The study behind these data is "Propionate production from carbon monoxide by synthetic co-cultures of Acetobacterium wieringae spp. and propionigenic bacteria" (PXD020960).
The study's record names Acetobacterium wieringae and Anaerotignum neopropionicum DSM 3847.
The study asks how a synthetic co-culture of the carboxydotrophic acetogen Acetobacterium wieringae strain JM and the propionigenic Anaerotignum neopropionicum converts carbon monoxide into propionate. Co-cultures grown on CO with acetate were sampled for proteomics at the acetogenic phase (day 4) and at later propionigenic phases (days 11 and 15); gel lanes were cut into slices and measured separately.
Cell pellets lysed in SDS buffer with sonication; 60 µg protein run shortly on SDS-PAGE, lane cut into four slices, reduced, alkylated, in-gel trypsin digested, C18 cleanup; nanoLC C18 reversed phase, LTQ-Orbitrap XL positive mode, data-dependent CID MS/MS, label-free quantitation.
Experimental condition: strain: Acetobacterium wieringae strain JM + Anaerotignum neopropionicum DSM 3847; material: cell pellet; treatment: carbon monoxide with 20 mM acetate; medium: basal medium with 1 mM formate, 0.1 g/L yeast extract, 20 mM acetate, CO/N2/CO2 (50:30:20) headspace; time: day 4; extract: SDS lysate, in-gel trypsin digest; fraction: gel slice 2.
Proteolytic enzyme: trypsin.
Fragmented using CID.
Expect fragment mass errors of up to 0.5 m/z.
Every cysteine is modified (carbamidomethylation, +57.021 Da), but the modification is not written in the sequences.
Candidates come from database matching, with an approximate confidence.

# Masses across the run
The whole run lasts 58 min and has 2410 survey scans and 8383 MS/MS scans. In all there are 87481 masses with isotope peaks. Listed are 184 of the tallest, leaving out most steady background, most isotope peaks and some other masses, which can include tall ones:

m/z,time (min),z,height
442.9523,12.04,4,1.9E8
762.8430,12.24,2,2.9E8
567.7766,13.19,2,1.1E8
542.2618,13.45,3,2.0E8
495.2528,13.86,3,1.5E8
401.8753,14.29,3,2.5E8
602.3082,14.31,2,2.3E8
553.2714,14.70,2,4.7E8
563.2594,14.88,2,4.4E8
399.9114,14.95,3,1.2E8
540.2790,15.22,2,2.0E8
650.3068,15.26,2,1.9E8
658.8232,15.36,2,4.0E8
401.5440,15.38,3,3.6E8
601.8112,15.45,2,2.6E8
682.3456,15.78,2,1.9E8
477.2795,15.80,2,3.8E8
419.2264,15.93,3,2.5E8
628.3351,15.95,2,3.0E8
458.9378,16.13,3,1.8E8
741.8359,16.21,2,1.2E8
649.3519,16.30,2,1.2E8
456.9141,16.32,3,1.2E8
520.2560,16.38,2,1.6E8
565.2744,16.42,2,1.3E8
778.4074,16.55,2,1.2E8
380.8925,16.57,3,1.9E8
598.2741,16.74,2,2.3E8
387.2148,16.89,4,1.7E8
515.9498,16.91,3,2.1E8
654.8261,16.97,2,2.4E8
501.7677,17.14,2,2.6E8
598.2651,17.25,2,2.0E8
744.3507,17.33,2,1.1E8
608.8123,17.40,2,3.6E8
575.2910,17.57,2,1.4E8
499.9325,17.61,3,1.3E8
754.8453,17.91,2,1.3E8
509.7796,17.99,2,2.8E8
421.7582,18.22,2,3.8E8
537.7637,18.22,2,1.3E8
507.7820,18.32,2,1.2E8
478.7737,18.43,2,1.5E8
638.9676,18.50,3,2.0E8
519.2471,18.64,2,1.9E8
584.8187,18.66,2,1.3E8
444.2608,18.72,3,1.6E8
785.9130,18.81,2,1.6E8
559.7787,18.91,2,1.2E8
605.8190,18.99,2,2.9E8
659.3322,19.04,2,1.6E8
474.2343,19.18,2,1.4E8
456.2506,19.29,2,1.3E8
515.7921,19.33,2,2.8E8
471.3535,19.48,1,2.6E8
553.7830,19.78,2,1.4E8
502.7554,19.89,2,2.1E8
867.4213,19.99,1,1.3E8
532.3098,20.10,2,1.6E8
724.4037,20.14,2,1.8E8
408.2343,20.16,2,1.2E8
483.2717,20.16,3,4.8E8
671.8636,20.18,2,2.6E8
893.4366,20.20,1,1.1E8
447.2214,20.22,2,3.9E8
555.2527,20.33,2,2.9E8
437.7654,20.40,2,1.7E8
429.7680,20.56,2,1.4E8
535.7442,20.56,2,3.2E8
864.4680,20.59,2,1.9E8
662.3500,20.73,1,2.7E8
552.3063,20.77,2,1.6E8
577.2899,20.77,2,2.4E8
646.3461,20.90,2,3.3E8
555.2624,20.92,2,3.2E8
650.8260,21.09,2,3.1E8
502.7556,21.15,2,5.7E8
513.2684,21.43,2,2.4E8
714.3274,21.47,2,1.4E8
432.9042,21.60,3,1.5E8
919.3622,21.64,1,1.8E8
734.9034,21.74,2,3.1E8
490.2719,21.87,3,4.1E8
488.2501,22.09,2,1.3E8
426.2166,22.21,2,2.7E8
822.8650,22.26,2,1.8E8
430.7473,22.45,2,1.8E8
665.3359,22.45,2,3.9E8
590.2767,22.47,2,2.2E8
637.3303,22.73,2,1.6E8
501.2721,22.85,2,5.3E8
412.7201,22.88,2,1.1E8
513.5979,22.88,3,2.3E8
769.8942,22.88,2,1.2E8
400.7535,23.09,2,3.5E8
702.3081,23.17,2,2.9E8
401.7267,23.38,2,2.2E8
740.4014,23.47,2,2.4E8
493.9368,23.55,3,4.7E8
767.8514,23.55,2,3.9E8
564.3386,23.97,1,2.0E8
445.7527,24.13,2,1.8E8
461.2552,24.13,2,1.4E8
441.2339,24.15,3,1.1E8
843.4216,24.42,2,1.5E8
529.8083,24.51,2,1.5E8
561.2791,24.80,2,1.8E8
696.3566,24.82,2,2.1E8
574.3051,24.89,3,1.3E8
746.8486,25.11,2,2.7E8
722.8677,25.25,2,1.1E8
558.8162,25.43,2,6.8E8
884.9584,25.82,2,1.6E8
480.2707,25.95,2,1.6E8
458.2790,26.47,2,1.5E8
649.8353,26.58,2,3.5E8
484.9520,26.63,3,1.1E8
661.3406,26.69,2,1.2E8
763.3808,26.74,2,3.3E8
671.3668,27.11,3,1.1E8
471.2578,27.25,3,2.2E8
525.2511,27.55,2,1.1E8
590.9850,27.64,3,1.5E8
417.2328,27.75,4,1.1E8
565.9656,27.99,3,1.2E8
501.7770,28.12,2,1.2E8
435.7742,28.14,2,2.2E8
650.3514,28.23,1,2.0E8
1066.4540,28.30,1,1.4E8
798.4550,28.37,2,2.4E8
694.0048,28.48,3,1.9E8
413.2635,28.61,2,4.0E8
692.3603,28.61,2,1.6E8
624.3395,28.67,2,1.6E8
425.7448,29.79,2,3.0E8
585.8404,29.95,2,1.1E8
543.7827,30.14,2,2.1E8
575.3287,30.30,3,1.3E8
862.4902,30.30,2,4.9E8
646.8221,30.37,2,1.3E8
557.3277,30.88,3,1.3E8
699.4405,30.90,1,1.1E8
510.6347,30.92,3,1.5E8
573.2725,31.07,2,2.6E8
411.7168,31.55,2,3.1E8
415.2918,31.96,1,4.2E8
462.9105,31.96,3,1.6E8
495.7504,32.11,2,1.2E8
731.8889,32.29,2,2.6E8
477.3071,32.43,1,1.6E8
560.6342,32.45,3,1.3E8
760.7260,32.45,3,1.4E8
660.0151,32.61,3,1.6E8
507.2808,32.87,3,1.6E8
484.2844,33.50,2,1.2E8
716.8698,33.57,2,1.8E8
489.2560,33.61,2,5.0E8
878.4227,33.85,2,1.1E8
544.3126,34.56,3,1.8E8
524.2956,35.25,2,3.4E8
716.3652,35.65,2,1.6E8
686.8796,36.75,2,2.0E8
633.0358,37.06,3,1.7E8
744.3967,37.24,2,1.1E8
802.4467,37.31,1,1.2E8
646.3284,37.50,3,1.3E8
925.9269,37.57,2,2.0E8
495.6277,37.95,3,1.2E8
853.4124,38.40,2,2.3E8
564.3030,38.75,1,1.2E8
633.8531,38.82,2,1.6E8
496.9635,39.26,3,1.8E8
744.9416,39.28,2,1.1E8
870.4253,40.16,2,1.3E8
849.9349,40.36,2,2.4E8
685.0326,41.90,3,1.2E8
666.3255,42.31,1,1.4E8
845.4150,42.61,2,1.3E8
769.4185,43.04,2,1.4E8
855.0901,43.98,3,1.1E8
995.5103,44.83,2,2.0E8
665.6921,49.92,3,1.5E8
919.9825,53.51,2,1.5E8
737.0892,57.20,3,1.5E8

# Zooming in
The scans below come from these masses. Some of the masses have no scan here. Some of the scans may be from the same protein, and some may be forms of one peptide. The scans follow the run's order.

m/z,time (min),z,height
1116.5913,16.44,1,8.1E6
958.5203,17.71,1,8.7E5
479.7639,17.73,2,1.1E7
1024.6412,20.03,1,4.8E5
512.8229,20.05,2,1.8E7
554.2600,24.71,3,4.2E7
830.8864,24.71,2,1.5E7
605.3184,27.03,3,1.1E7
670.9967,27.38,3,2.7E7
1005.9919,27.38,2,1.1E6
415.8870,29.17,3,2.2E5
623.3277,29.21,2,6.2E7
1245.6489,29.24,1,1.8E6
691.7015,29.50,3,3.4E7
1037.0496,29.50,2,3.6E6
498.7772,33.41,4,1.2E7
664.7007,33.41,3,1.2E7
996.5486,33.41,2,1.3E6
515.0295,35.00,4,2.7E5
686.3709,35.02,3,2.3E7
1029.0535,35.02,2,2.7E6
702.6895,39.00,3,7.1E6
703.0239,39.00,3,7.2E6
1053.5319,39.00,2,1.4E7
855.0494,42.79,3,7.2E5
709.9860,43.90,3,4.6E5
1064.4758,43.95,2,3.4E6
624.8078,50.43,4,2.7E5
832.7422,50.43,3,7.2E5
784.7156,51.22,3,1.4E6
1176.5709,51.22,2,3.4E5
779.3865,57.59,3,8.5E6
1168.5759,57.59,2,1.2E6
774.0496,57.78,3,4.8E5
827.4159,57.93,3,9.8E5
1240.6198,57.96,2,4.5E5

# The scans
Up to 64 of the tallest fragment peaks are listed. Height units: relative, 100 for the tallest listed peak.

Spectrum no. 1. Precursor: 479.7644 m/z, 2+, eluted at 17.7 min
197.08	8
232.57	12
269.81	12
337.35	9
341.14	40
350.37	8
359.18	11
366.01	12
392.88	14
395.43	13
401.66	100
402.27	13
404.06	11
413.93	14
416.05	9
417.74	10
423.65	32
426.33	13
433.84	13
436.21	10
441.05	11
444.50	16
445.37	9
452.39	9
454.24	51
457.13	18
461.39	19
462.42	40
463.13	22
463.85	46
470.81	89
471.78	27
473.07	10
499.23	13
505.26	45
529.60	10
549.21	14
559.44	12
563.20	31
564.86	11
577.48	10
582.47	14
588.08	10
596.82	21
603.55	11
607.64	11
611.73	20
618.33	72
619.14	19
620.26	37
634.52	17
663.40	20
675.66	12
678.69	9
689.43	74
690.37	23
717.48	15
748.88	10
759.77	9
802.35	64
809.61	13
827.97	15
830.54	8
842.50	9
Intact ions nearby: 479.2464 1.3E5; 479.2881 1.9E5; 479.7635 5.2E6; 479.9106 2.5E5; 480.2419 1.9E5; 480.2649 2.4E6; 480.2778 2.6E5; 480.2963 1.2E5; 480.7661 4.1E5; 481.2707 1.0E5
Peptide: GVIAIEDNK (prob. 0.95)
Assignments: 341.14 -> b4; 359.18 -> y3-NH3; 401.66 -> y7^2; 436.21 -> b5-H2O; 454.24 -> b5; 470.81 -> prec-H2O^2; 505.26 -> y4; 618.33 -> y5; 619.14 -> y5 isotope; 689.43 -> y6; 690.37 -> y6 isotope; 802.35 -> y7

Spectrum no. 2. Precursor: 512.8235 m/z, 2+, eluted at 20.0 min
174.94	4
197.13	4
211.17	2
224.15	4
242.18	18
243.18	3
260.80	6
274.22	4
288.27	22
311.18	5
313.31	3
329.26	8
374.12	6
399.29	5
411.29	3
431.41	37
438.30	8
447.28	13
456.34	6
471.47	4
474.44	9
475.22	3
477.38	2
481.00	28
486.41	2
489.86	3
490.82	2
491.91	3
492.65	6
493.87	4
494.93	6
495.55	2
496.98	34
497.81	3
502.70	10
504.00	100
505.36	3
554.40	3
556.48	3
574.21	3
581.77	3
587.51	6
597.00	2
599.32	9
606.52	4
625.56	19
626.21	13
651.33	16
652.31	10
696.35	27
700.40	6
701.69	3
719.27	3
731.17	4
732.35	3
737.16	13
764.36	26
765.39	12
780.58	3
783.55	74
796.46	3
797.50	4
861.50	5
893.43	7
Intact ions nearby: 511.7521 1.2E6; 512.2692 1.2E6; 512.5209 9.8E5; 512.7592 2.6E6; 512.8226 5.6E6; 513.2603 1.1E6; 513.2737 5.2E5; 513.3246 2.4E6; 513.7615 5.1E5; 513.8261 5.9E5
Peptide: LKSPKPIEL (prob. 0.99)
Assignments: 224.15 -> b2-H2O; 242.18 -> b2; 311.18 -> b3-H2O; 329.26 -> b3; 374.12 -> y3; 447.28 -> b8^2 or y8-H2O^2; 504.00 -> prec-H2O^2; 554.40 -> b5; 599.32 -> y5; 651.33 -> b6; 696.35 -> y6; 764.36 -> b7; 765.39 -> b7 isotope; 783.55 -> y7

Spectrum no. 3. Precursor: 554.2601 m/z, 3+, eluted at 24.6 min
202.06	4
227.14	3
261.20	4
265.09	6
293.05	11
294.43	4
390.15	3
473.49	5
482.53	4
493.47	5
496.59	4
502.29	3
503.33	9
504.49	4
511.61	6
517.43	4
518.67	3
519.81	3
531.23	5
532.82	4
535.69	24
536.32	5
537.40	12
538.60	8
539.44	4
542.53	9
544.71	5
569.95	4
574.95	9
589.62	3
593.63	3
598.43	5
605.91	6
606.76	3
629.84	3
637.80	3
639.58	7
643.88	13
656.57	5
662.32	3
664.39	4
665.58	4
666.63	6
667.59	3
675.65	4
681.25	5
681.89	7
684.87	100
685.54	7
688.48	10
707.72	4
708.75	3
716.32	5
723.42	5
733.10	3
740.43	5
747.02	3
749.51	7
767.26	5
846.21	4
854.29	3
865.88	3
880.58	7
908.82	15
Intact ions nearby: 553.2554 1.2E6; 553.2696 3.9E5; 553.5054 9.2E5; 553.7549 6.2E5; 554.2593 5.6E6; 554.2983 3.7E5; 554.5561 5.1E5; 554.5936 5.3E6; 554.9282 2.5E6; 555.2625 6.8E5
Peptide: YEGYYGGIHPTEFK (prob. 0.99)
Assignments: 265.09 -> a2; 293.05 -> b2; 574.95 -> y10^2; 684.87 -> y12^2

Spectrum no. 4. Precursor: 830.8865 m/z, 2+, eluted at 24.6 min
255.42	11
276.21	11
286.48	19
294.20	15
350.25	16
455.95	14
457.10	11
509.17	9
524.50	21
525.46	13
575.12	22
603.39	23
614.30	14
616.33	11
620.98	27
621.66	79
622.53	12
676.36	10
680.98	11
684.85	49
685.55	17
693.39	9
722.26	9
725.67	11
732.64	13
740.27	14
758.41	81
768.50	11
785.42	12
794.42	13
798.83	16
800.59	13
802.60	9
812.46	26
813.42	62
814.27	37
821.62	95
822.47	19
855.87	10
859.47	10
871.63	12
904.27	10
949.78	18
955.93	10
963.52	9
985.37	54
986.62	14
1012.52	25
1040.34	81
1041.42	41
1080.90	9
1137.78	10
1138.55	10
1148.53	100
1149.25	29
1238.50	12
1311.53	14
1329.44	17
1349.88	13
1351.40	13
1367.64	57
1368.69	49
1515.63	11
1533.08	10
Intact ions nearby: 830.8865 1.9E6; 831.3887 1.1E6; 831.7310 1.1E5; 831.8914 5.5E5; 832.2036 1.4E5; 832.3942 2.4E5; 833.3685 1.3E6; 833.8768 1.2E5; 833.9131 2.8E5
Peptide: YEGYYGGIHPTEFK (prob. 0.99)
Assignments: 276.21 -> y2-H2O; 294.20 -> y2; 350.25 -> b3; 524.50 -> y4; 575.12 -> y10^2; 603.39 -> y5-H2O; 621.66 -> y5; 622.53 -> y5 isotope; 676.36 -> b5; 684.85 -> y12^2; 758.41 -> y6; 821.62 -> prec-H2O^2; 871.63 -> y7; 985.37 -> y9; 1040.34 -> b9; 1041.42 -> b9 isotope; 1148.53 -> y10; 1238.50 -> b11; 1311.53 -> y11; 1367.64 -> b12; 1368.69 -> y12

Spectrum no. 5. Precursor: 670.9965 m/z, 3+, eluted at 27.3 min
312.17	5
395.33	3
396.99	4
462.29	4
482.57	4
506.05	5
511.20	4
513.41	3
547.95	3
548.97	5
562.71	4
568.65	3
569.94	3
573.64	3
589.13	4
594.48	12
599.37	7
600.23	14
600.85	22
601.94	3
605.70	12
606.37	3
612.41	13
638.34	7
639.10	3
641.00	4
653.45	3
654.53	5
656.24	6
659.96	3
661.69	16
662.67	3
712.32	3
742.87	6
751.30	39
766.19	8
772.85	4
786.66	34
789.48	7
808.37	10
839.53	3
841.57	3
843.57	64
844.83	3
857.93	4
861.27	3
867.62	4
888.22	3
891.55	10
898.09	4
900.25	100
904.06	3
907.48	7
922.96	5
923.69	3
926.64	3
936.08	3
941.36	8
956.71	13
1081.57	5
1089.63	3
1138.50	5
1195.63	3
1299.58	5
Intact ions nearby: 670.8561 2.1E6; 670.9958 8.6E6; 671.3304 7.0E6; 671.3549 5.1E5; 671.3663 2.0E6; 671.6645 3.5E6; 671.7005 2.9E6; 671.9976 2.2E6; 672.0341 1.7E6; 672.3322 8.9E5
Peptide: VLLNACECEPILTADHR (prob. 0.99)
Assignments: 312.17 -> y2; 511.20 -> b5; 599.37 -> y5; 600.23 -> y15^3; 606.37 -> y10^2; 661.69 -> y11-H2O^2; 712.32 -> y6; 751.30 -> y12^2; 786.66 -> y13^2; 808.37 -> y7-NH3; 843.57 -> y14^2; 900.25 -> y15^2; 956.71 -> y16^2; 1089.63 -> b9; 1299.58 -> b11

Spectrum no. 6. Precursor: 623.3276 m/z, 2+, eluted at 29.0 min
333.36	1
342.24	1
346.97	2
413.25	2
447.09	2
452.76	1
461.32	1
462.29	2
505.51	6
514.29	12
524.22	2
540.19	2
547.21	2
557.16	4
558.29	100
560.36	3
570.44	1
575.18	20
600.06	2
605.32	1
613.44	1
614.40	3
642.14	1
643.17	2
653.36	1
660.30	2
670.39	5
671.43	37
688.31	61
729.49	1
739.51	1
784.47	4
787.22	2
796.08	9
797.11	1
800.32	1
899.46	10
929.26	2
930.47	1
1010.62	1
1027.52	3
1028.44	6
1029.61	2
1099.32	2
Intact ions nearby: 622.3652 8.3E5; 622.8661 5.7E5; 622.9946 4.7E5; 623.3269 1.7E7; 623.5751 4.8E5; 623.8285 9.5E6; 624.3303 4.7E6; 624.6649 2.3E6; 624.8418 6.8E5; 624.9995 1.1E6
Peptide: AFQDLIPQDAK (prob. 0.99)
Assignments: 514.29 -> y9^2; 557.16 -> b5-H2O; 558.29 -> y5; 575.18 -> b5; 614.40 -> prec-H2O^2; 660.30 -> a6; 670.39 -> b6-H2O; 671.43 -> y6; 688.31 -> b6; 784.47 -> y7; 899.46 -> y8; 1027.52 -> y9; 1028.44 -> b9; 1029.61 -> b9 isotope

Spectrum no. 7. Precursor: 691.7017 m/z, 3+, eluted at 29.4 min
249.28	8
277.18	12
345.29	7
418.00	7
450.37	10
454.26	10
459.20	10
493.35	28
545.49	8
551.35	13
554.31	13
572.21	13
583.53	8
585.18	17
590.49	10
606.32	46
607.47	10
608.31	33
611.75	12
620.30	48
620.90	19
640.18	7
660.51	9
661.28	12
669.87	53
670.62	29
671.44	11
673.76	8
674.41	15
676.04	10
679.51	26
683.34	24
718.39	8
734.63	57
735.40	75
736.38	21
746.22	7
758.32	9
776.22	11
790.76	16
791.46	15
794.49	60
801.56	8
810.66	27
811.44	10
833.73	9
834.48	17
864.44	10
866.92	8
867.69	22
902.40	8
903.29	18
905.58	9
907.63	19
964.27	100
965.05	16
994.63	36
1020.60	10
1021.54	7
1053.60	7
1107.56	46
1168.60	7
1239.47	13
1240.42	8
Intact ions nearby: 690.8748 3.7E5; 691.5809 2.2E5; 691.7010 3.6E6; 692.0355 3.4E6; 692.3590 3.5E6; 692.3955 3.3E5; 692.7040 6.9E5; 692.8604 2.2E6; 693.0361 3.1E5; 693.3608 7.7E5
Peptide: GVIAIEDNKLDAVELM(ox)QAK (prob. 0.99)
Assignments: 418.00 -> y7^2; 454.26 -> b5; 493.35 -> y4; 583.53 -> b6; 585.18 -> b11^2; 606.32 -> y5; 607.47 -> y5 isotope; 620.30 -> b12^2; 669.87 -> b13^2; 679.51 -> y12-H2O^2; 718.39 -> y6-NH3; 734.63 -> b14^2; 735.40 -> y6; 736.38 -> y6 isotope; 746.22 -> y13^2; 794.49 -> b8-H2O; 801.56 -> y14-H2O^2; 810.66 -> y14^2; 834.48 -> y7; 864.44 -> b16^2; 866.92 -> y15^2; 902.40 -> y16^2; 905.58 -> y8; 964.27 -> b18^2; 1020.60 -> y9; 1021.54 -> y9 isotope; 1053.60 -> b10; 1168.60 -> b11

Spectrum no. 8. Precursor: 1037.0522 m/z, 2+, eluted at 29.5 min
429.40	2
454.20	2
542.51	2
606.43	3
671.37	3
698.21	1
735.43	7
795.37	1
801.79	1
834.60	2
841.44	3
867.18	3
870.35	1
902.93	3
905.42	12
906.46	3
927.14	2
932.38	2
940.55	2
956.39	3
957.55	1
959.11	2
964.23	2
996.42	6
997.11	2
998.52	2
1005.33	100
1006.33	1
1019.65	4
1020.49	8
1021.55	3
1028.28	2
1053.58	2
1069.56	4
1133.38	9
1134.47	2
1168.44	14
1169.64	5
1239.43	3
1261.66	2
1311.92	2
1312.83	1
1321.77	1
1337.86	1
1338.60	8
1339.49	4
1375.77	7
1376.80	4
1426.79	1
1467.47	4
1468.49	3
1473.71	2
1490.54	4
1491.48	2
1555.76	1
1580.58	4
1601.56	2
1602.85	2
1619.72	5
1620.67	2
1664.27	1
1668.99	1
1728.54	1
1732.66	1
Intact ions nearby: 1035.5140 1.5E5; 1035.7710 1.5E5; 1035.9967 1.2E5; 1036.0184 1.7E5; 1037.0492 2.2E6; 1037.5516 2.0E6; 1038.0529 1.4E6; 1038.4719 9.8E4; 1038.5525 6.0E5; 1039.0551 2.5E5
Same neutral mass as scan 7, in a different charge state and at about the same time. Shared peaks include that scan's b11, y5, y6, y8, y9 and y15^2.
Peptide: GVIAIEDNKLDAVELM(ox)QAK (prob. 0.99)
Assignments: 606.43 -> y5; 735.43 -> y6; 867.18 -> y15^2; 905.42 -> y8; 906.46 -> y8 isotope; 1020.49 -> y9; 1021.55 -> y9 isotope; 1133.38 -> y10; 1134.47 -> y10 isotope; 1168.44 -> b11; 1239.43 -> b12; 1338.60 -> b13; 1339.49 -> b13 isotope; 1375.77 -> y12; 1376.80 -> y12 isotope; 1490.54 -> y13; 1491.48 -> y13 isotope; 1580.58 -> b15; 1619.72 -> y14; 1620.67 -> y14 isotope

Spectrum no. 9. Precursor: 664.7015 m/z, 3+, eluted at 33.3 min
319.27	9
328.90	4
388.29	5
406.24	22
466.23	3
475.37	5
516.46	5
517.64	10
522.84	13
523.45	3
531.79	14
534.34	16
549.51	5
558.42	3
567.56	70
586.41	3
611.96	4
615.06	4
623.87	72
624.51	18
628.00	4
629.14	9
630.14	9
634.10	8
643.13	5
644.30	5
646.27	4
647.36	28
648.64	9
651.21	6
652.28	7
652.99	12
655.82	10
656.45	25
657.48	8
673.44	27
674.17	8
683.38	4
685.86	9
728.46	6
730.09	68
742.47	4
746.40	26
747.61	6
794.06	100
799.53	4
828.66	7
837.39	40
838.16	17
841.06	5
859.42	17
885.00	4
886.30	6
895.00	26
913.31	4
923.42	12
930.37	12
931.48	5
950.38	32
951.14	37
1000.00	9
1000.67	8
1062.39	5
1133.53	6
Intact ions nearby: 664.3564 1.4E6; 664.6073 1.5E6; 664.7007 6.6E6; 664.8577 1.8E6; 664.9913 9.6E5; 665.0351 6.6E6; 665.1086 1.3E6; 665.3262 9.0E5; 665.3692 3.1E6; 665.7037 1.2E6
Peptide: RHPVSGLDSLAIVIQSDGK (prob. 0.99)
Assignments: 319.27 -> y3; 388.29 -> y4-H2O; 406.24 -> y4; 475.37 -> b9^2; 531.79 -> b10^2; 534.34 -> y5; 567.56 -> b11^2; 634.10 -> b6; 647.36 -> y6; 673.44 -> b13^2; 728.46 -> y7-H2O; 730.09 -> b14^2; 746.40 -> y7; 794.06 -> b15^2; 837.39 -> b16^2; 859.42 -> y8; 895.00 -> b17^2; 923.42 -> b18^2; 930.37 -> y9; 1133.53 -> b11

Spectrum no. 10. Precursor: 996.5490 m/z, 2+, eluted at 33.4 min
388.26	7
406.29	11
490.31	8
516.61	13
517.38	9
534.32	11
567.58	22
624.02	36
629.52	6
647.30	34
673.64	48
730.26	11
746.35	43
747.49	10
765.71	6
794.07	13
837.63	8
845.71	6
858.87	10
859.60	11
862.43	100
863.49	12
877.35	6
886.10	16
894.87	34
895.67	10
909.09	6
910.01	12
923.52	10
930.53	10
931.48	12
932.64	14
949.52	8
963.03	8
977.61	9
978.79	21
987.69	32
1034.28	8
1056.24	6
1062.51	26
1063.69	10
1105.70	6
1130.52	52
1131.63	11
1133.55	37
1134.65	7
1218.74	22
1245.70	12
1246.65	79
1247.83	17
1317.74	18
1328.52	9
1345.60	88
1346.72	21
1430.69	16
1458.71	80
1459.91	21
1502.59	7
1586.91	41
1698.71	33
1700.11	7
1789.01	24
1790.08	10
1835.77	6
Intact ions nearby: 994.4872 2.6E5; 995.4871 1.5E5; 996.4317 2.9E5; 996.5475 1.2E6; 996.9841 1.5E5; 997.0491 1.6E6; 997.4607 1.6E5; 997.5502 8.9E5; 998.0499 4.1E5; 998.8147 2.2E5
The same neutral mass as scan 9, in a different charge state and at about the same time. Shared peaks include scan 9's b17^2, b18^2, y4, y5, y6, y7, y8 and y9.
Peptide: RHPVSGLDSLAIVIQSDGK (prob. 0.99)
Assignments: 388.26 -> y4-H2O; 406.29 -> y4; 490.31 -> b4; 534.32 -> y5; 624.02 -> b12^2; 647.30 -> y6; 673.64 -> b13^2; 730.26 -> b7-NH3; 746.35 -> y7; 794.07 -> b15^2; 837.63 -> b16^2; 859.60 -> y8; 862.43 -> b8; 863.49 -> b8 isotope; 894.87 -> b17^2; 923.52 -> b18^2; 930.53 -> y9; 931.48 -> b9-H2O; 949.52 -> b9; 987.69 -> prec-H2O^2; 1062.51 -> b10; 1063.69 -> b10 isotope; 1105.70 -> a11; 1130.52 -> y11; 1131.63 -> y11 isotope; 1133.55 -> b11; 1134.65 -> b11 isotope; 1245.70 -> y12; 1246.65 -> b12; 1247.83 -> b12 isotope; 1317.74 -> a13; 1345.60 -> b13; 1346.72 -> b13 isotope; 1458.71 -> b14; 1586.91 -> b15; 1698.71 -> y17; 1789.01 -> b17; 1790.08 -> b17 isotope

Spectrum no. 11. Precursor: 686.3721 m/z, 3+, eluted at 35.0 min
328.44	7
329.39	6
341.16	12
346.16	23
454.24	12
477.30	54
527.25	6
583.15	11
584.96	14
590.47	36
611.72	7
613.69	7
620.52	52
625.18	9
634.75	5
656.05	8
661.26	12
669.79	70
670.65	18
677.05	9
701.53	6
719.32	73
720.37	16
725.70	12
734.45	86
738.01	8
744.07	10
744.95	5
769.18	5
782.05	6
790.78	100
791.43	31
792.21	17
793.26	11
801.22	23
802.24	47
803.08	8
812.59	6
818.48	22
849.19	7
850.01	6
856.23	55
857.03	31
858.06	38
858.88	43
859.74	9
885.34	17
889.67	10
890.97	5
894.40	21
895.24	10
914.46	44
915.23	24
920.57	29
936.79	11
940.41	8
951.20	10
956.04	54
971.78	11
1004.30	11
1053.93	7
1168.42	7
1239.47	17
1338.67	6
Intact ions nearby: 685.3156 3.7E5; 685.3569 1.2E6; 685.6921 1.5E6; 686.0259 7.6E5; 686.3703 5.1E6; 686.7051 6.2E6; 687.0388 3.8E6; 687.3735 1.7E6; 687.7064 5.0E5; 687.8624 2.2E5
Relative to scan 7, this peptide measures about 15.99 Da lighter. Shared peaks include that scan's b5, b6, b11, b11^2, b12^2, b13^2 and b14^2. Moved by the same mass, divided by the ion's charge: scan 7's b16^2 to 856.23, b18^2 to 956.04, y4 to 477.30, y5 to 590.47, y6 to 719.32.
Peptide: GVIAIEDNKLDAVELMQAK (prob. 0.99)
Assignments: 341.16 -> b4; 346.16 -> y3; 454.24 -> b5; 477.30 -> y4; 527.25 -> b10^2; 583.15 -> b6; 584.96 -> b11^2; 590.47 -> y5; 620.52 -> b12^2; 669.79 -> b13^2; 719.32 -> y6; 720.37 -> y6 isotope; 734.45 -> b14^2; 738.01 -> y13^2; 782.05 -> b15-H2O^2; 790.78 -> b15^2; 802.24 -> y14^2; 812.59 -> b8; 818.48 -> y7; 856.23 -> b16^2; 858.88 -> y15^2; 889.67 -> y8; 894.40 -> y16^2; 920.57 -> b17^2; 940.41 -> b9; 951.20 -> y17^2; 956.04 -> b18^2; 1004.30 -> y9; 1168.42 -> b11; 1239.47 -> b12; 1338.67 -> b13

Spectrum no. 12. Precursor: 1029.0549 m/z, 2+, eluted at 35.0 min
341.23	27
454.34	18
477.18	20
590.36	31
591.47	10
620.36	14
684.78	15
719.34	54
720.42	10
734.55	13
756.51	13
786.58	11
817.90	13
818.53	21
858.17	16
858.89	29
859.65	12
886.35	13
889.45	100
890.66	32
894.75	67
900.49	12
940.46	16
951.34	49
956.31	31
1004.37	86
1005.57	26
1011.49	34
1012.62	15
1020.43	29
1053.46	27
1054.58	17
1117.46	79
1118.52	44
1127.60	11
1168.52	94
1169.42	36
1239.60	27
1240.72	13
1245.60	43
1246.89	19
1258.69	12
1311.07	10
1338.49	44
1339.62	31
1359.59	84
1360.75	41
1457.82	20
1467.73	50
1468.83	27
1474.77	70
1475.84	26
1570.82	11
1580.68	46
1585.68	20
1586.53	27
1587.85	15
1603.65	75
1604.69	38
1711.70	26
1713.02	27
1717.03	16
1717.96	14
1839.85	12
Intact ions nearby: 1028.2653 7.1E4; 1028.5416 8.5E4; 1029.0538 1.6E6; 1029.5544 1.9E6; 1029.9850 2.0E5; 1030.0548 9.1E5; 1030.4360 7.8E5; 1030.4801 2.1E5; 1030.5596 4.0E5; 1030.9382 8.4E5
The same neutral mass as scan 11, at another charge and at about the same time. The peaks in common include that scan's y5, y6, y7, y8, y9, y15^2, y16^2 and y17^2.
Peptide: GVIAIEDNKLDAVELMQAK (prob. 0.99)
Assignments: 341.23 -> b4; 454.34 -> b5; 477.18 -> y4; 590.36 -> y5; 591.47 -> y5 isotope; 620.36 -> b12^2; 719.34 -> y6; 720.42 -> y6 isotope; 734.55 -> b14^2; 818.53 -> y7; 858.89 -> y15^2; 889.45 -> y8; 894.75 -> y16^2; 940.46 -> b9; 951.34 -> y17^2; 1004.37 -> y9; 1053.46 -> b10; 1054.58 -> b10 isotope; 1117.46 -> y10; 1118.52 -> y10 isotope; 1168.52 -> b11; 1169.42 -> b11 isotope; 1239.60 -> b12; 1240.72 -> b12 isotope; 1245.60 -> y11; 1338.49 -> b13; 1339.62 -> b13 isotope; 1359.59 -> y12; 1360.75 -> y12 isotope; 1467.73 -> b14; 1468.83 -> b14 isotope; 1474.77 -> y13; 1475.84 -> y13 isotope; 1580.68 -> b15; 1585.68 -> y14-H2O; 1603.65 -> y14; 1604.69 -> y14 isotope; 1711.70 -> b16; 1717.03 -> y15; 1717.96 -> y15 isotope; 1839.85 -> b17

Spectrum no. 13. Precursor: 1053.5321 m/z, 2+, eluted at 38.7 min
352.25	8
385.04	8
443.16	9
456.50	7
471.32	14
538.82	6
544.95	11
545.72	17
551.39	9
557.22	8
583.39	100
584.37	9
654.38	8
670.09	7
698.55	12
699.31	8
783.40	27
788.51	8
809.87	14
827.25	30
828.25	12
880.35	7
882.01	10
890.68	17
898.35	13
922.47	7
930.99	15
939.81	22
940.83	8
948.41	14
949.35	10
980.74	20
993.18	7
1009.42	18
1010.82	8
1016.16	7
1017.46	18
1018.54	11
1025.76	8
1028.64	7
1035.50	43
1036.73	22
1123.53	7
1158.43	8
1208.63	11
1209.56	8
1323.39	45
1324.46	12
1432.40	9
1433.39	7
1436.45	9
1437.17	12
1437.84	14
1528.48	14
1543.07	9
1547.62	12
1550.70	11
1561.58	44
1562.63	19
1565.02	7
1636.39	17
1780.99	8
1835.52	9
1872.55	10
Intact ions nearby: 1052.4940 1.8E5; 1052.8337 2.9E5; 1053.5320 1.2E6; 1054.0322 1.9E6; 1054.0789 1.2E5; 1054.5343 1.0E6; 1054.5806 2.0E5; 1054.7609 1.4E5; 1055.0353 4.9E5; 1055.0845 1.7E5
Peptide: NIVGSAQIDFLCNEPLTSK (prob. 0.99)
Assignments: 443.16 -> a5; 471.32 -> b5; 670.09 -> b7; 783.40 -> b8; 788.51 -> y7; 880.35 -> b9-H2O; 890.68 -> y16^2; 898.35 -> b9; 930.99 -> y17-H2O^2; 939.81 -> y17^2; 948.41 -> y8; 949.35 -> y8 isotope; 1017.46 -> a10; 1028.64 -> b10-NH3; 1158.43 -> b11; 1208.63 -> y10; 1209.56 -> y10 isotope; 1323.39 -> y11; 1324.46 -> y11 isotope; 1436.45 -> y12; 1547.62 -> y13-NH3; 1561.58 -> b14; 1562.63 -> b14 isotope

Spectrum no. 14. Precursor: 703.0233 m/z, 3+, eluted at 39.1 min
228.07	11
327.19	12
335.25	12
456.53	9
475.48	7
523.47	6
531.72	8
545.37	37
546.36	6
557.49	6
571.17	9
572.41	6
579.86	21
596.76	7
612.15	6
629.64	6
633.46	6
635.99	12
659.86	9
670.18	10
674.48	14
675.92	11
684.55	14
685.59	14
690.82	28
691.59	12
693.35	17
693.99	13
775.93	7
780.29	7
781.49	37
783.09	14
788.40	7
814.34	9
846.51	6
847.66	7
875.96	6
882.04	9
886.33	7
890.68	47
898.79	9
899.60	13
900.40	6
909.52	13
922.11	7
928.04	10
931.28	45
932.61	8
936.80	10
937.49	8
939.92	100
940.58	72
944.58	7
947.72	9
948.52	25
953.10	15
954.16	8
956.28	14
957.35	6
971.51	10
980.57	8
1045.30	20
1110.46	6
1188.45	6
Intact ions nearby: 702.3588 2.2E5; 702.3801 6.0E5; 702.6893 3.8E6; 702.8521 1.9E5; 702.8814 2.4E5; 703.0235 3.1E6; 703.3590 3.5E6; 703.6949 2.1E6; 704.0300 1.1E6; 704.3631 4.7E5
Peptide: NIVGSAQIDFLCNEPLTSK selected as M+1 (prob. 0.99)
Assignments: 228.07 -> b2; 327.19 -> b3; 335.25 -> y3; 523.47 -> b10^2; 545.37 -> y5; 546.36 -> y5 isotope; 579.86 -> b11^2; 659.86 -> b12^2; 674.48 -> y6; 781.49 -> b14^2; 783.09 -> y13^2; 788.40 -> y7; 890.68 -> y16^2; 928.04 -> b17-H2O^2; 939.92 -> y17^2; 948.52 -> y8; 971.51 -> b18-H2O^2; 980.57 -> b18^2

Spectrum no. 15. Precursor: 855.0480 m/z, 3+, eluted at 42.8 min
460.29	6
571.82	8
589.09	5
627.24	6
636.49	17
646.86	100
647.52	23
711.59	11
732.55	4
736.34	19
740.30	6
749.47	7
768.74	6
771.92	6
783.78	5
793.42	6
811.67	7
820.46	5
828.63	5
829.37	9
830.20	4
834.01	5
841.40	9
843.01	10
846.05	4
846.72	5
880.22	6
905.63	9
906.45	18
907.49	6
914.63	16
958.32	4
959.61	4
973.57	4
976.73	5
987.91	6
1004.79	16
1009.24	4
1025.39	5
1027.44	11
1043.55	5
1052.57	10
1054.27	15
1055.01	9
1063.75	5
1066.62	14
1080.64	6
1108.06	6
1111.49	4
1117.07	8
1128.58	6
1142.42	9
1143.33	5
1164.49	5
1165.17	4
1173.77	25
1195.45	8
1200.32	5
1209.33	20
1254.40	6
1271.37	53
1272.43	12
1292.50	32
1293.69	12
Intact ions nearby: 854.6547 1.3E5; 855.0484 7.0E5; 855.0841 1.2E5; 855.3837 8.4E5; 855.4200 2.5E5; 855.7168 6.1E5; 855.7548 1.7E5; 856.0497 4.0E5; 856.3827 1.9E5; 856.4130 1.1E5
Peptide: CFKELDSFDEPECGLFEEIAK (prob. 0.99)
Assignments: 460.29 -> y4; 636.49 -> b10^2; 646.86 -> y11^2; 711.59 -> y12^2; 736.34 -> y6; 749.47 -> b12^2; 768.74 -> y13^2; 793.42 -> b6; 829.37 -> b13^2; 880.22 -> b7; 906.45 -> y8; 907.49 -> y8 isotope; 914.63 -> b15^2; 987.91 -> b16^2; 1027.44 -> b8; 1052.57 -> b17^2; 1066.62 -> y9; 1117.07 -> b18^2; 1128.58 -> y19^2; 1142.42 -> b9; 1143.33 -> b9 isotope; 1173.77 -> b19^2; 1195.45 -> y10; 1209.33 -> b20^2; 1271.37 -> b10; 1272.43 -> b10 isotope; 1292.50 -> y11; 1293.69 -> y11 isotope

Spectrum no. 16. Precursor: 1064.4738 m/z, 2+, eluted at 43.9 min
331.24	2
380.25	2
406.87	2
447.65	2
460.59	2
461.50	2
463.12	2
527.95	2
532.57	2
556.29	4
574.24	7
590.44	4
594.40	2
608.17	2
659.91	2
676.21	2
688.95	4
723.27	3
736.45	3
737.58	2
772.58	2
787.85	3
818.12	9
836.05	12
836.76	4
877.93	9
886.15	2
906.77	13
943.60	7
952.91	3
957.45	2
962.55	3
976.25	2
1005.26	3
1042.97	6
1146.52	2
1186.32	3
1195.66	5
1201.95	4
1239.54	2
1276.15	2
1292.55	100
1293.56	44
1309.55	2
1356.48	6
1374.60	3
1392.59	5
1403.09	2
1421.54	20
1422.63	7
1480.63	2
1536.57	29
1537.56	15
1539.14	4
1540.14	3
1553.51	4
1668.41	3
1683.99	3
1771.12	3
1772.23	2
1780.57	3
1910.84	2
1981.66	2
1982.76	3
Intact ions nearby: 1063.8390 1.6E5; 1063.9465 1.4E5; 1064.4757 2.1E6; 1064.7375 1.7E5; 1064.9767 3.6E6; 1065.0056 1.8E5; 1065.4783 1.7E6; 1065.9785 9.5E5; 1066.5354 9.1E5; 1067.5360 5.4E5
Relative to scan 15, this peptide measures about 435.19 Da lighter. The peaks in common include scan 15's y6, y8, y10 and y11. Shifted by that mass: scan 15's b10 to 836.05 (b7 here).
Peptide: ELDSFDEPECGLFEEIAK (prob. 0.99)
Assignments: 331.24 -> y3; 574.24 -> b5-H2O; 736.45 -> y6; 737.58 -> y6 isotope; 818.12 -> b7-H2O; 836.05 -> b7; 886.15 -> y15^2; 906.77 -> y8; 943.60 -> y16^2; 1195.66 -> y10; 1292.55 -> y11; 1293.56 -> y11 isotope; 1374.60 -> b12-H2O; 1392.59 -> b12; 1421.54 -> y12; 1422.63 -> y12 isotope; 1536.57 -> y13; 1537.56 -> y13 isotope; 1910.84 -> b16

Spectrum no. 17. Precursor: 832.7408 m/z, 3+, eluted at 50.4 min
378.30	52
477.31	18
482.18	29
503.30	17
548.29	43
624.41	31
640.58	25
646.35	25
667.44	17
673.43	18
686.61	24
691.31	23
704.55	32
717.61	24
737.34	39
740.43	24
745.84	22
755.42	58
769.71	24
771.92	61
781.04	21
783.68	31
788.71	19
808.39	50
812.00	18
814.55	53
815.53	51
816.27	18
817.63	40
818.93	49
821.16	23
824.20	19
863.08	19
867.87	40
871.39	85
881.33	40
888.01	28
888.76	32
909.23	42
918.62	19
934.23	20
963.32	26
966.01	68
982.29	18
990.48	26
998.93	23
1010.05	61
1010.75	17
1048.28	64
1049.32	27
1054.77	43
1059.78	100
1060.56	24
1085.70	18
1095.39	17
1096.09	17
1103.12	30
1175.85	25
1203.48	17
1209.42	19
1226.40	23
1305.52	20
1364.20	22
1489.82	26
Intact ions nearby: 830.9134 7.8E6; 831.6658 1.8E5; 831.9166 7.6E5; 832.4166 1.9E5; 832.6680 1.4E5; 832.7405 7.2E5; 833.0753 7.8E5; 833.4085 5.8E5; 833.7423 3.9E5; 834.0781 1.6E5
Peptide: SLAEVAAIAQDFADNM(ox)ATIAVACK (prob. 0.90)
Assignments: 378.30 -> y3; 477.31 -> y4; 482.18 -> b5-H2O; 548.29 -> y5; 624.41 -> b7-H2O; 737.34 -> b8-H2O; 755.42 -> b8; 771.92 -> y14^2; 808.39 -> b9-H2O; 867.87 -> b17^2; 871.39 -> y16^2; 918.62 -> b18^2; 966.01 -> b19-H2O^2; 998.93 -> y19^2; 1010.75 -> b20^2; 1048.28 -> y20^2; 1059.78 -> b21^2; 1175.85 -> b23^2; 1209.42 -> y11

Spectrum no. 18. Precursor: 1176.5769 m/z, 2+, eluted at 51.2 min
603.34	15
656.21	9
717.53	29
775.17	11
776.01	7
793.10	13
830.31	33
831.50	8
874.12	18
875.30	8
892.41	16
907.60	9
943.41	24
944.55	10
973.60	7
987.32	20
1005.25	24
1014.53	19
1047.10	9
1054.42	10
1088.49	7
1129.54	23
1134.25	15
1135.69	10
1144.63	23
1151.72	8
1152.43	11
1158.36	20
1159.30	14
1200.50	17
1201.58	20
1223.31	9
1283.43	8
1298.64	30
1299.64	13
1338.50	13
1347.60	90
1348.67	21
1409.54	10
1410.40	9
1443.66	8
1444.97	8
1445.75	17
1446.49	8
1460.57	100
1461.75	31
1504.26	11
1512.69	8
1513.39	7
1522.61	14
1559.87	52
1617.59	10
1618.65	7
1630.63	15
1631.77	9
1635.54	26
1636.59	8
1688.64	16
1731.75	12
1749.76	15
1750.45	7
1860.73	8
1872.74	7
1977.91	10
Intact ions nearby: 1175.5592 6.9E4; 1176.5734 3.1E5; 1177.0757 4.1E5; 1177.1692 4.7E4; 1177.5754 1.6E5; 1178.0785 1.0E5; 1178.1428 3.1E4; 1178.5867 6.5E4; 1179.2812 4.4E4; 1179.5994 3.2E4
Peptide: M(ox)ASADETAVIM(ox)ADALLNDLDLK (prob. 0.99)
Assignments: 603.34 -> y5; 717.53 -> y6; 775.17 -> b8-H2O; 793.10 -> b8; 830.31 -> y7; 831.50 -> y7 isotope; 874.12 -> b9-H2O; 875.30 -> b9-H2O isotope; 892.41 -> b9; 943.41 -> y8; 944.55 -> y8 isotope; 987.32 -> b10-H2O; 1005.25 -> b10; 1014.53 -> y9; 1129.54 -> y10; 1134.25 -> b11-H2O; 1152.43 -> b11; 1200.50 -> y11; 1223.31 -> b12; 1338.50 -> b13; 1347.60 -> y12; 1348.67 -> y12 isotope; 1409.54 -> b14; 1410.40 -> b14 isotope; 1443.66 -> y13-NH3; 1460.57 -> y13; 1461.75 -> y13 isotope; 1522.61 -> b15; 1559.87 -> y14; 1617.59 -> b16-H2O; 1618.65 -> b16-H2O isotope; 1630.63 -> y15; 1631.77 -> y15 isotope; 1635.54 -> b16; 1636.59 -> b16 isotope; 1731.75 -> y16 or b17-H2O; 1749.76 -> b17; 1860.73 -> y17; 1977.91 -> b19

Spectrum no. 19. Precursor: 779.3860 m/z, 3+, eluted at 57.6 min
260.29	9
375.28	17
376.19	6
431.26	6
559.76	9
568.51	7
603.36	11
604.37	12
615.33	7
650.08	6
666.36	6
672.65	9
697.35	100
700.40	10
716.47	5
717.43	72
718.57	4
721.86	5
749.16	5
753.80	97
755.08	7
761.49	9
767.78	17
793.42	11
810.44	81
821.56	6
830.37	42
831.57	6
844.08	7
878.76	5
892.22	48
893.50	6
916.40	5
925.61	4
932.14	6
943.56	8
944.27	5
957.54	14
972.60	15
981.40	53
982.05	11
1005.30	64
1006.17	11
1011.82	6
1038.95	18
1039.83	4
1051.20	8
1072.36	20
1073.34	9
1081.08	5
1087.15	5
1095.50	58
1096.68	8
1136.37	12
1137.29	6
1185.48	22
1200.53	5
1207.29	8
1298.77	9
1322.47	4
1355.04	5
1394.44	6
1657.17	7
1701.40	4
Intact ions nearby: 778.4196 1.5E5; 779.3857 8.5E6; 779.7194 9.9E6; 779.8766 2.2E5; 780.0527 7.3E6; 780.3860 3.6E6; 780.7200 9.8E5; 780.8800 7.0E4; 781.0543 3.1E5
Compared with scan 18, the neutral mass is about 16.00 Da lighter. The peaks in common include scan 18's b8, b9, b10, y5, y6, y7, y8 and y11. Shifted by that mass: that scan's b11 to 1136.37, b13 to 1322.47.
Peptide: M(ox)ASADETAVIMADALLNDLDLK (prob. 0.98)
Assignments: 260.29 -> y2; 375.28 -> y3; 376.19 -> y3 isotope; 559.76 -> b11-H2O^2; 603.36 -> y5; 604.37 -> b12^2; 666.36 -> y12^2; 697.35 -> b14^2; 700.40 -> y6-NH3; 717.43 -> y6; 718.57 -> y6 isotope; 753.80 -> b15^2; 793.42 -> b8; 810.44 -> b16^2; 830.37 -> y7; 892.22 -> b9; 943.56 -> y8; 972.60 -> b19-H2O^2; 981.40 -> b19^2; 1005.30 -> b10; 1006.17 -> b10 isotope; 1038.95 -> b20^2; 1095.50 -> b21^2 or y21^2; 1136.37 -> b11; 1137.29 -> b11 isotope; 1200.53 -> y11; 1322.47 -> b13

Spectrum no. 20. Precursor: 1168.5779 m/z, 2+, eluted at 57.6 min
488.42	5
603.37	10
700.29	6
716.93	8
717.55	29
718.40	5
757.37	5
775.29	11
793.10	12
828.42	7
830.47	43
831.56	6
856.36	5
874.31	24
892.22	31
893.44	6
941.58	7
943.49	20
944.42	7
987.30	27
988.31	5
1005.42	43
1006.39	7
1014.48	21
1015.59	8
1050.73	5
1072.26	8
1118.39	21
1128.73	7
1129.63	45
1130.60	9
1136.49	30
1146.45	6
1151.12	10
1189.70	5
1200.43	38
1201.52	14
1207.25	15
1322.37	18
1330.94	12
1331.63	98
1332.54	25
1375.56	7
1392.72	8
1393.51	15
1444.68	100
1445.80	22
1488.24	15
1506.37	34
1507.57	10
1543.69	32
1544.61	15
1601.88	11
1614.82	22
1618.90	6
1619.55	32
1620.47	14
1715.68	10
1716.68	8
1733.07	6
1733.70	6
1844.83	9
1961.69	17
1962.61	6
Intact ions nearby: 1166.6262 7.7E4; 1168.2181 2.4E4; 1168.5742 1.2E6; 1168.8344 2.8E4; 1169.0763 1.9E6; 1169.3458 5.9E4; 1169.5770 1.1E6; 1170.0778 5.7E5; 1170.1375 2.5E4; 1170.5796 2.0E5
Same neutral mass as scan 19, in a different charge state and at about the same time. The peaks in common include scan 19's b10, b11, b13, y5, y6, y7, y8 and y11.
Peptide: M(ox)ASADETAVIMADALLNDLDLK (prob. 0.99)
Assignments: 488.42 -> y4; 603.37 -> y5; 700.29 -> y6-NH3; 717.55 -> y6; 718.40 -> y6 isotope; 775.29 -> b8-H2O; 793.10 -> b8; 830.47 -> y7; 831.56 -> y7 isotope; 874.31 -> b9-H2O; 892.22 -> b9; 943.49 -> y8; 944.42 -> y8 isotope; 987.30 -> b10-H2O; 988.31 -> b10-H2O isotope; 1005.42 -> b10; 1006.39 -> b10 isotope; 1014.48 -> y9; 1015.59 -> y9 isotope; 1118.39 -> b11-H2O; 1129.63 -> y10; 1130.60 -> y10 isotope; 1136.49 -> b11; 1200.43 -> y11; 1201.52 -> y11 isotope; 1207.25 -> b12; 1322.37 -> b13; 1331.63 -> y12; 1332.54 -> y12 isotope; 1375.56 -> b14-H2O; 1393.51 -> b14; 1444.68 -> y13; 1445.80 -> y13 isotope; 1506.37 -> b15; 1507.57 -> b15 isotope; 1543.69 -> y14; 1544.61 -> y14 isotope; 1614.82 -> y15; 1619.55 -> b16; 1620.47 -> b16 isotope; 1715.68 -> b17-H2O or y16; 1733.70 -> b17; 1844.83 -> y17; 1961.69 -> b19; 1962.61 -> b19 isotope

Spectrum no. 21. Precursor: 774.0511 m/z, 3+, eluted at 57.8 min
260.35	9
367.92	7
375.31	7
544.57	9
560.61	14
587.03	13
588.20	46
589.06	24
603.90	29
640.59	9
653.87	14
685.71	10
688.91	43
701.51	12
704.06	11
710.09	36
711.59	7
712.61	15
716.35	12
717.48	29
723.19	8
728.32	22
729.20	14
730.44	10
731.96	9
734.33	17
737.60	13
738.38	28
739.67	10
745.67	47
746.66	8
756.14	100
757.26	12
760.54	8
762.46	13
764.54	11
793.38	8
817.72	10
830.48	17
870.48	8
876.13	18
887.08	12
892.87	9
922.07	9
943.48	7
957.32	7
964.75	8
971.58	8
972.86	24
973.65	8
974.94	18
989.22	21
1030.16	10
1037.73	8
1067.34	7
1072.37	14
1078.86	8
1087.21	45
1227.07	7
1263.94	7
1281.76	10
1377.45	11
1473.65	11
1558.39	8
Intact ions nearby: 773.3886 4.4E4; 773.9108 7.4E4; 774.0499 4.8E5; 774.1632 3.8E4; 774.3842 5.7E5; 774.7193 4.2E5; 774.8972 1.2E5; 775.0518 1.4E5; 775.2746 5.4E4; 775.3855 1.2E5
Compared with scan 19, this peptide measures about 16.00 Da lighter. Recurring here: that scan's y2, y3, y6, y7 and y8. Shifted by that mass, divided by the ion's charge: scan 19's b9 to 876.13, b10 to 989.22, b14^2 to 688.91, b15^2 to 745.67.
Peptide: MASADETAVIMADALLNDLDLK (prob. 0.90)
Assignments: 260.35 -> y2; 375.31 -> y3; 560.61 -> b11^2; 587.03 -> b6-H2O or b12-H2O^2; 653.87 -> b13^2; 688.91 -> b14^2; 717.48 -> y6; 723.19 -> y13^2; 745.67 -> b15^2; 793.38 -> b16-H2O^2; 830.48 -> y7; 876.13 -> b9; 943.48 -> y8; 989.22 -> b10; 1087.21 -> b21^2; 1377.45 -> b14

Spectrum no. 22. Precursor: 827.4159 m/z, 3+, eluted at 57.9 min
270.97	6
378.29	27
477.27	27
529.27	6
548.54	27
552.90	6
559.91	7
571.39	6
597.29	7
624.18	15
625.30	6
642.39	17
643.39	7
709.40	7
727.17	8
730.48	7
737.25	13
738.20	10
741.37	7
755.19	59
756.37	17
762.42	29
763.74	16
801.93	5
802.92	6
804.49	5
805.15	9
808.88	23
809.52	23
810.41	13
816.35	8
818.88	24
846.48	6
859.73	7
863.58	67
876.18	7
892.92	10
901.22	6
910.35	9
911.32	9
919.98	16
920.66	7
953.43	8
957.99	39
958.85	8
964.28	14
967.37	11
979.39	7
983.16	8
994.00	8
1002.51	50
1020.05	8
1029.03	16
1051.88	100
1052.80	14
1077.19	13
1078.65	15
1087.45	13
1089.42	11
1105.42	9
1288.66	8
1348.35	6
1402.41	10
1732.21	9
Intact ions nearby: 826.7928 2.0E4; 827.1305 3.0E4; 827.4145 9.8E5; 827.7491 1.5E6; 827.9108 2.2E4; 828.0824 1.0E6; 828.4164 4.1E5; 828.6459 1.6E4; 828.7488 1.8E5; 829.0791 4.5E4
Compared with scan 17, the neutral mass is about 15.97 Da lighter. Recurring here: scan 17's y3, y4 and y5. Moved by the same mass, divided by the ion's charge: scan 17's b18^2 to 910.35, b20^2 to 1002.51, b21^2 to 1051.88, y14^2 to 763.74, y16^2 to 863.58.
Peptide: SLAEVAAIAQDFADNMATIAVACK (prob. 0.99)
Assignments: 378.29 -> y3; 477.27 -> y4; 548.54 -> y5; 571.39 -> b6; 597.29 -> y11^2; 642.39 -> b7; 755.19 -> b8 or y14-H2O^2; 762.42 -> y7; 763.74 -> y14^2; 818.88 -> y15-H2O^2; 863.58 -> y16^2; 910.35 -> b18^2; 911.32 -> y17-H2O^2 or y17-NH3^2; 919.98 -> y17^2; 957.99 -> b19-H2O^2; 964.28 -> y9; 967.37 -> b19^2; 1002.51 -> b20^2; 1051.88 -> b21^2; 1078.65 -> y10; 1087.45 -> b22^2; 1105.42 -> y21^2

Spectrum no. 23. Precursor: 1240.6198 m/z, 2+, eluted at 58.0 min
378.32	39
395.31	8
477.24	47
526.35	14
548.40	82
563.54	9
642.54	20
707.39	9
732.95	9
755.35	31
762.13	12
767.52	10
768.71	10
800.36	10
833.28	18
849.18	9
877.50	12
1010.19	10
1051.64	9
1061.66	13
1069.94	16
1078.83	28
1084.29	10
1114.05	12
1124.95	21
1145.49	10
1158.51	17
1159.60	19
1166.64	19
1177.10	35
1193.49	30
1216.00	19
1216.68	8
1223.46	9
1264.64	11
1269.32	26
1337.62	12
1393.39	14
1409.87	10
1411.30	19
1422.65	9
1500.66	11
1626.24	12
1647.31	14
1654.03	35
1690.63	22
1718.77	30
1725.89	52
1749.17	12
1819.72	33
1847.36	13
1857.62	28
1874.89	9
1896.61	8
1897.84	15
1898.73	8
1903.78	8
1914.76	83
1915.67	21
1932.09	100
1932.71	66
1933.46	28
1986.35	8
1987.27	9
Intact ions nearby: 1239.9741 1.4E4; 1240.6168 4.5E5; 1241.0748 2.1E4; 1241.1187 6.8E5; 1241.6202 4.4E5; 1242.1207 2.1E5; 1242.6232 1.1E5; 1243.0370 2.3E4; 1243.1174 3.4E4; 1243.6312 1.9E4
The same neutral mass as scan 22, at another charge and at about the same time. Recurring here: scan 22's b7, y3, y4 and y5.
Peptide: SLAEVAAIAQDFADNMATIAVACK (prob. 0.99)
Assignments: 378.32 -> y3; 477.24 -> y4; 548.40 -> y5; 642.54 -> b7; 755.35 -> b8; 833.28 -> y8; 1051.64 -> b11-H2O; 1193.49 -> y11; 1216.68 -> b12; 1264.64 -> y12; 1718.77 -> b17; 1725.89 -> y16; 1819.72 -> b18; 1914.76 -> b19-H2O; 1915.67 -> b19-H2O isotope; 1932.71 -> b19

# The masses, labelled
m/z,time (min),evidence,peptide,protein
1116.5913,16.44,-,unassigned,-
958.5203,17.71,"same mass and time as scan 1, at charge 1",GVIAIEDNK,Ion-translocating oxidoreductase complex subunit C (A0A1F2PDH2)
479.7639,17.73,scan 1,GVIAIEDNK,Ion-translocating oxidoreductase complex subunit C (A0A1F2PDH2)
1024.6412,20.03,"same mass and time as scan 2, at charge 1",LKSPKPIEL,Ion-translocating oxidoreductase complex subunit C (A0A1F2PDH2)
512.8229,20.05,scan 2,LKSPKPIEL,Ion-translocating oxidoreductase complex subunit C (A0A1F2PDH2)
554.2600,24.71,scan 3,YEGYYGGIHPTEFK,Ion-translocating oxidoreductase complex subunit C (A0A1F2PDH2)
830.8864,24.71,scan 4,YEGYYGGIHPTEFK,Ion-translocating oxidoreductase complex subunit C (A0A1F2PDH2)
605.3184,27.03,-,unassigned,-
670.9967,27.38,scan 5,VLLNACECEPILTADHR,Ion-translocating oxidoreductase complex subunit C (A0A1F2PDH2)
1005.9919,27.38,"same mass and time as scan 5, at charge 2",VLLNACECEPILTADHR,Ion-translocating oxidoreductase complex subunit C (A0A1F2PDH2)
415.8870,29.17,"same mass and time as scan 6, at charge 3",AFQDLIPQDAK,Ion-translocating oxidoreductase complex subunit C (A0A1F2PDH2)
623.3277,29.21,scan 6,AFQDLIPQDAK,Ion-translocating oxidoreductase complex subunit C (A0A1F2PDH2)
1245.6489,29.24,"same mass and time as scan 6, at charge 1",AFQDLIPQDAK,Ion-translocating oxidoreductase complex subunit C (A0A1F2PDH2)
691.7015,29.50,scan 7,GVIAIEDNKLDAVELM(ox)QAK,Ion-translocating oxidoreductase complex subunit C (A0A1F2PDH2)
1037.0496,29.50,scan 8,GVIAIEDNKLDAVELM(ox)QAK,Ion-translocating oxidoreductase complex subunit C (A0A1F2PDH2)
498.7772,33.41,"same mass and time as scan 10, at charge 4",RHPVSGLDSLAIVIQSDGK,Ion-translocating oxidoreductase complex subunit C (A0A1F2PDH2)
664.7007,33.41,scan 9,RHPVSGLDSLAIVIQSDGK,Ion-translocating oxidoreductase complex subunit C (A0A1F2PDH2)
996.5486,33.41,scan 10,RHPVSGLDSLAIVIQSDGK,Ion-translocating oxidoreductase complex subunit C (A0A1F2PDH2)
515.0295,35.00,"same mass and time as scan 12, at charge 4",GVIAIEDNKLDAVELMQAK,Ion-translocating oxidoreductase complex subunit C (A0A1F2PDH2)
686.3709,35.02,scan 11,GVIAIEDNKLDAVELMQAK,Ion-translocating oxidoreductase complex subunit C (A0A1F2PDH2)
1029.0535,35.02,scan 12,GVIAIEDNKLDAVELMQAK,Ion-translocating oxidoreductase complex subunit C (A0A1F2PDH2)
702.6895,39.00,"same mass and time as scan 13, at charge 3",NIVGSAQIDFLCNEPLTSK,Ion-translocating oxidoreductase complex subunit C (A0A1F2PDH2)
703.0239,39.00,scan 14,NIVGSAQIDFLCNEPLTSK selected as M+1,Ion-translocating oxidoreductase complex subunit C (A0A1F2PDH2)
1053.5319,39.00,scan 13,NIVGSAQIDFLCNEPLTSK,Ion-translocating oxidoreductase complex subunit C (A0A1F2PDH2)
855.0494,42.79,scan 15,CFKELDSFDEPECGLFEEIAK,Ion-translocating oxidoreductase complex subunit C (A0A1F2PDH2)
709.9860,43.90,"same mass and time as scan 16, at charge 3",ELDSFDEPECGLFEEIAK,Ion-translocating oxidoreductase complex subunit C (A0A1F2PDH2)
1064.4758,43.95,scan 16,ELDSFDEPECGLFEEIAK,Ion-translocating oxidoreductase complex subunit C (A0A1F2PDH2)
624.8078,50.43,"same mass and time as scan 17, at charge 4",SLAEVAAIAQDFADNM(ox)ATIAVACK,Dihydroxyacetone kinase subunit DhaK (A0A5D0WIP3)
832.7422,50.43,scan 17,SLAEVAAIAQDFADNM(ox)ATIAVACK,Dihydroxyacetone kinase subunit DhaK (A0A5D0WIP3)
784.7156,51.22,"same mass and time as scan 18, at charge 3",M(ox)ASADETAVIM(ox)ADALLNDLDLK,Dihydroxyacetone kinase subunit DhaK (A0A5D0WIP3)
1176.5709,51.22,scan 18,M(ox)ASADETAVIM(ox)ADALLNDLDLK,Dihydroxyacetone kinase subunit DhaK (A0A5D0WIP3)
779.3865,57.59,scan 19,M(ox)ASADETAVIMADALLNDLDLK,Dihydroxyacetone kinase subunit DhaK (A0A5D0WIP3)
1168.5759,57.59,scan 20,M(ox)ASADETAVIMADALLNDLDLK,Dihydroxyacetone kinase subunit DhaK (A0A5D0WIP3)
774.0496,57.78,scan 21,MASADETAVIMADALLNDLDLK,Dihydroxyacetone kinase subunit DhaK (A0A5D0WIP3)
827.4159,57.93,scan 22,SLAEVAAIAQDFADNMATIAVACK,Dihydroxyacetone kinase subunit DhaK (A0A5D0WIP3)
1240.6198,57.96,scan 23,SLAEVAAIAQDFADNMATIAVACK,Dihydroxyacetone kinase subunit DhaK (A0A5D0WIP3)

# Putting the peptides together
- Scans 1, 2, 3, 4, 5, 6, 7, 8, 9, 10, 11, 12, 13, 14, 15 and 16: 10 peptides of Ion-translocating oxidoreductase complex subunit C (rnfC_3, A0A1F2PDH2). These scans cover residues 33-53, 58-87, 224-237, 308-326, 370-395 and 420-438 of its 654 residues.
- Scans 17, 18, 19, 20, 21, 22 and 23: 2 peptides of Dihydroxyacetone kinase subunit DhaK (FXB42_14125, A0A5D0WIP3). These scans cover residues 171-194 and 230-251 of its 332 residues.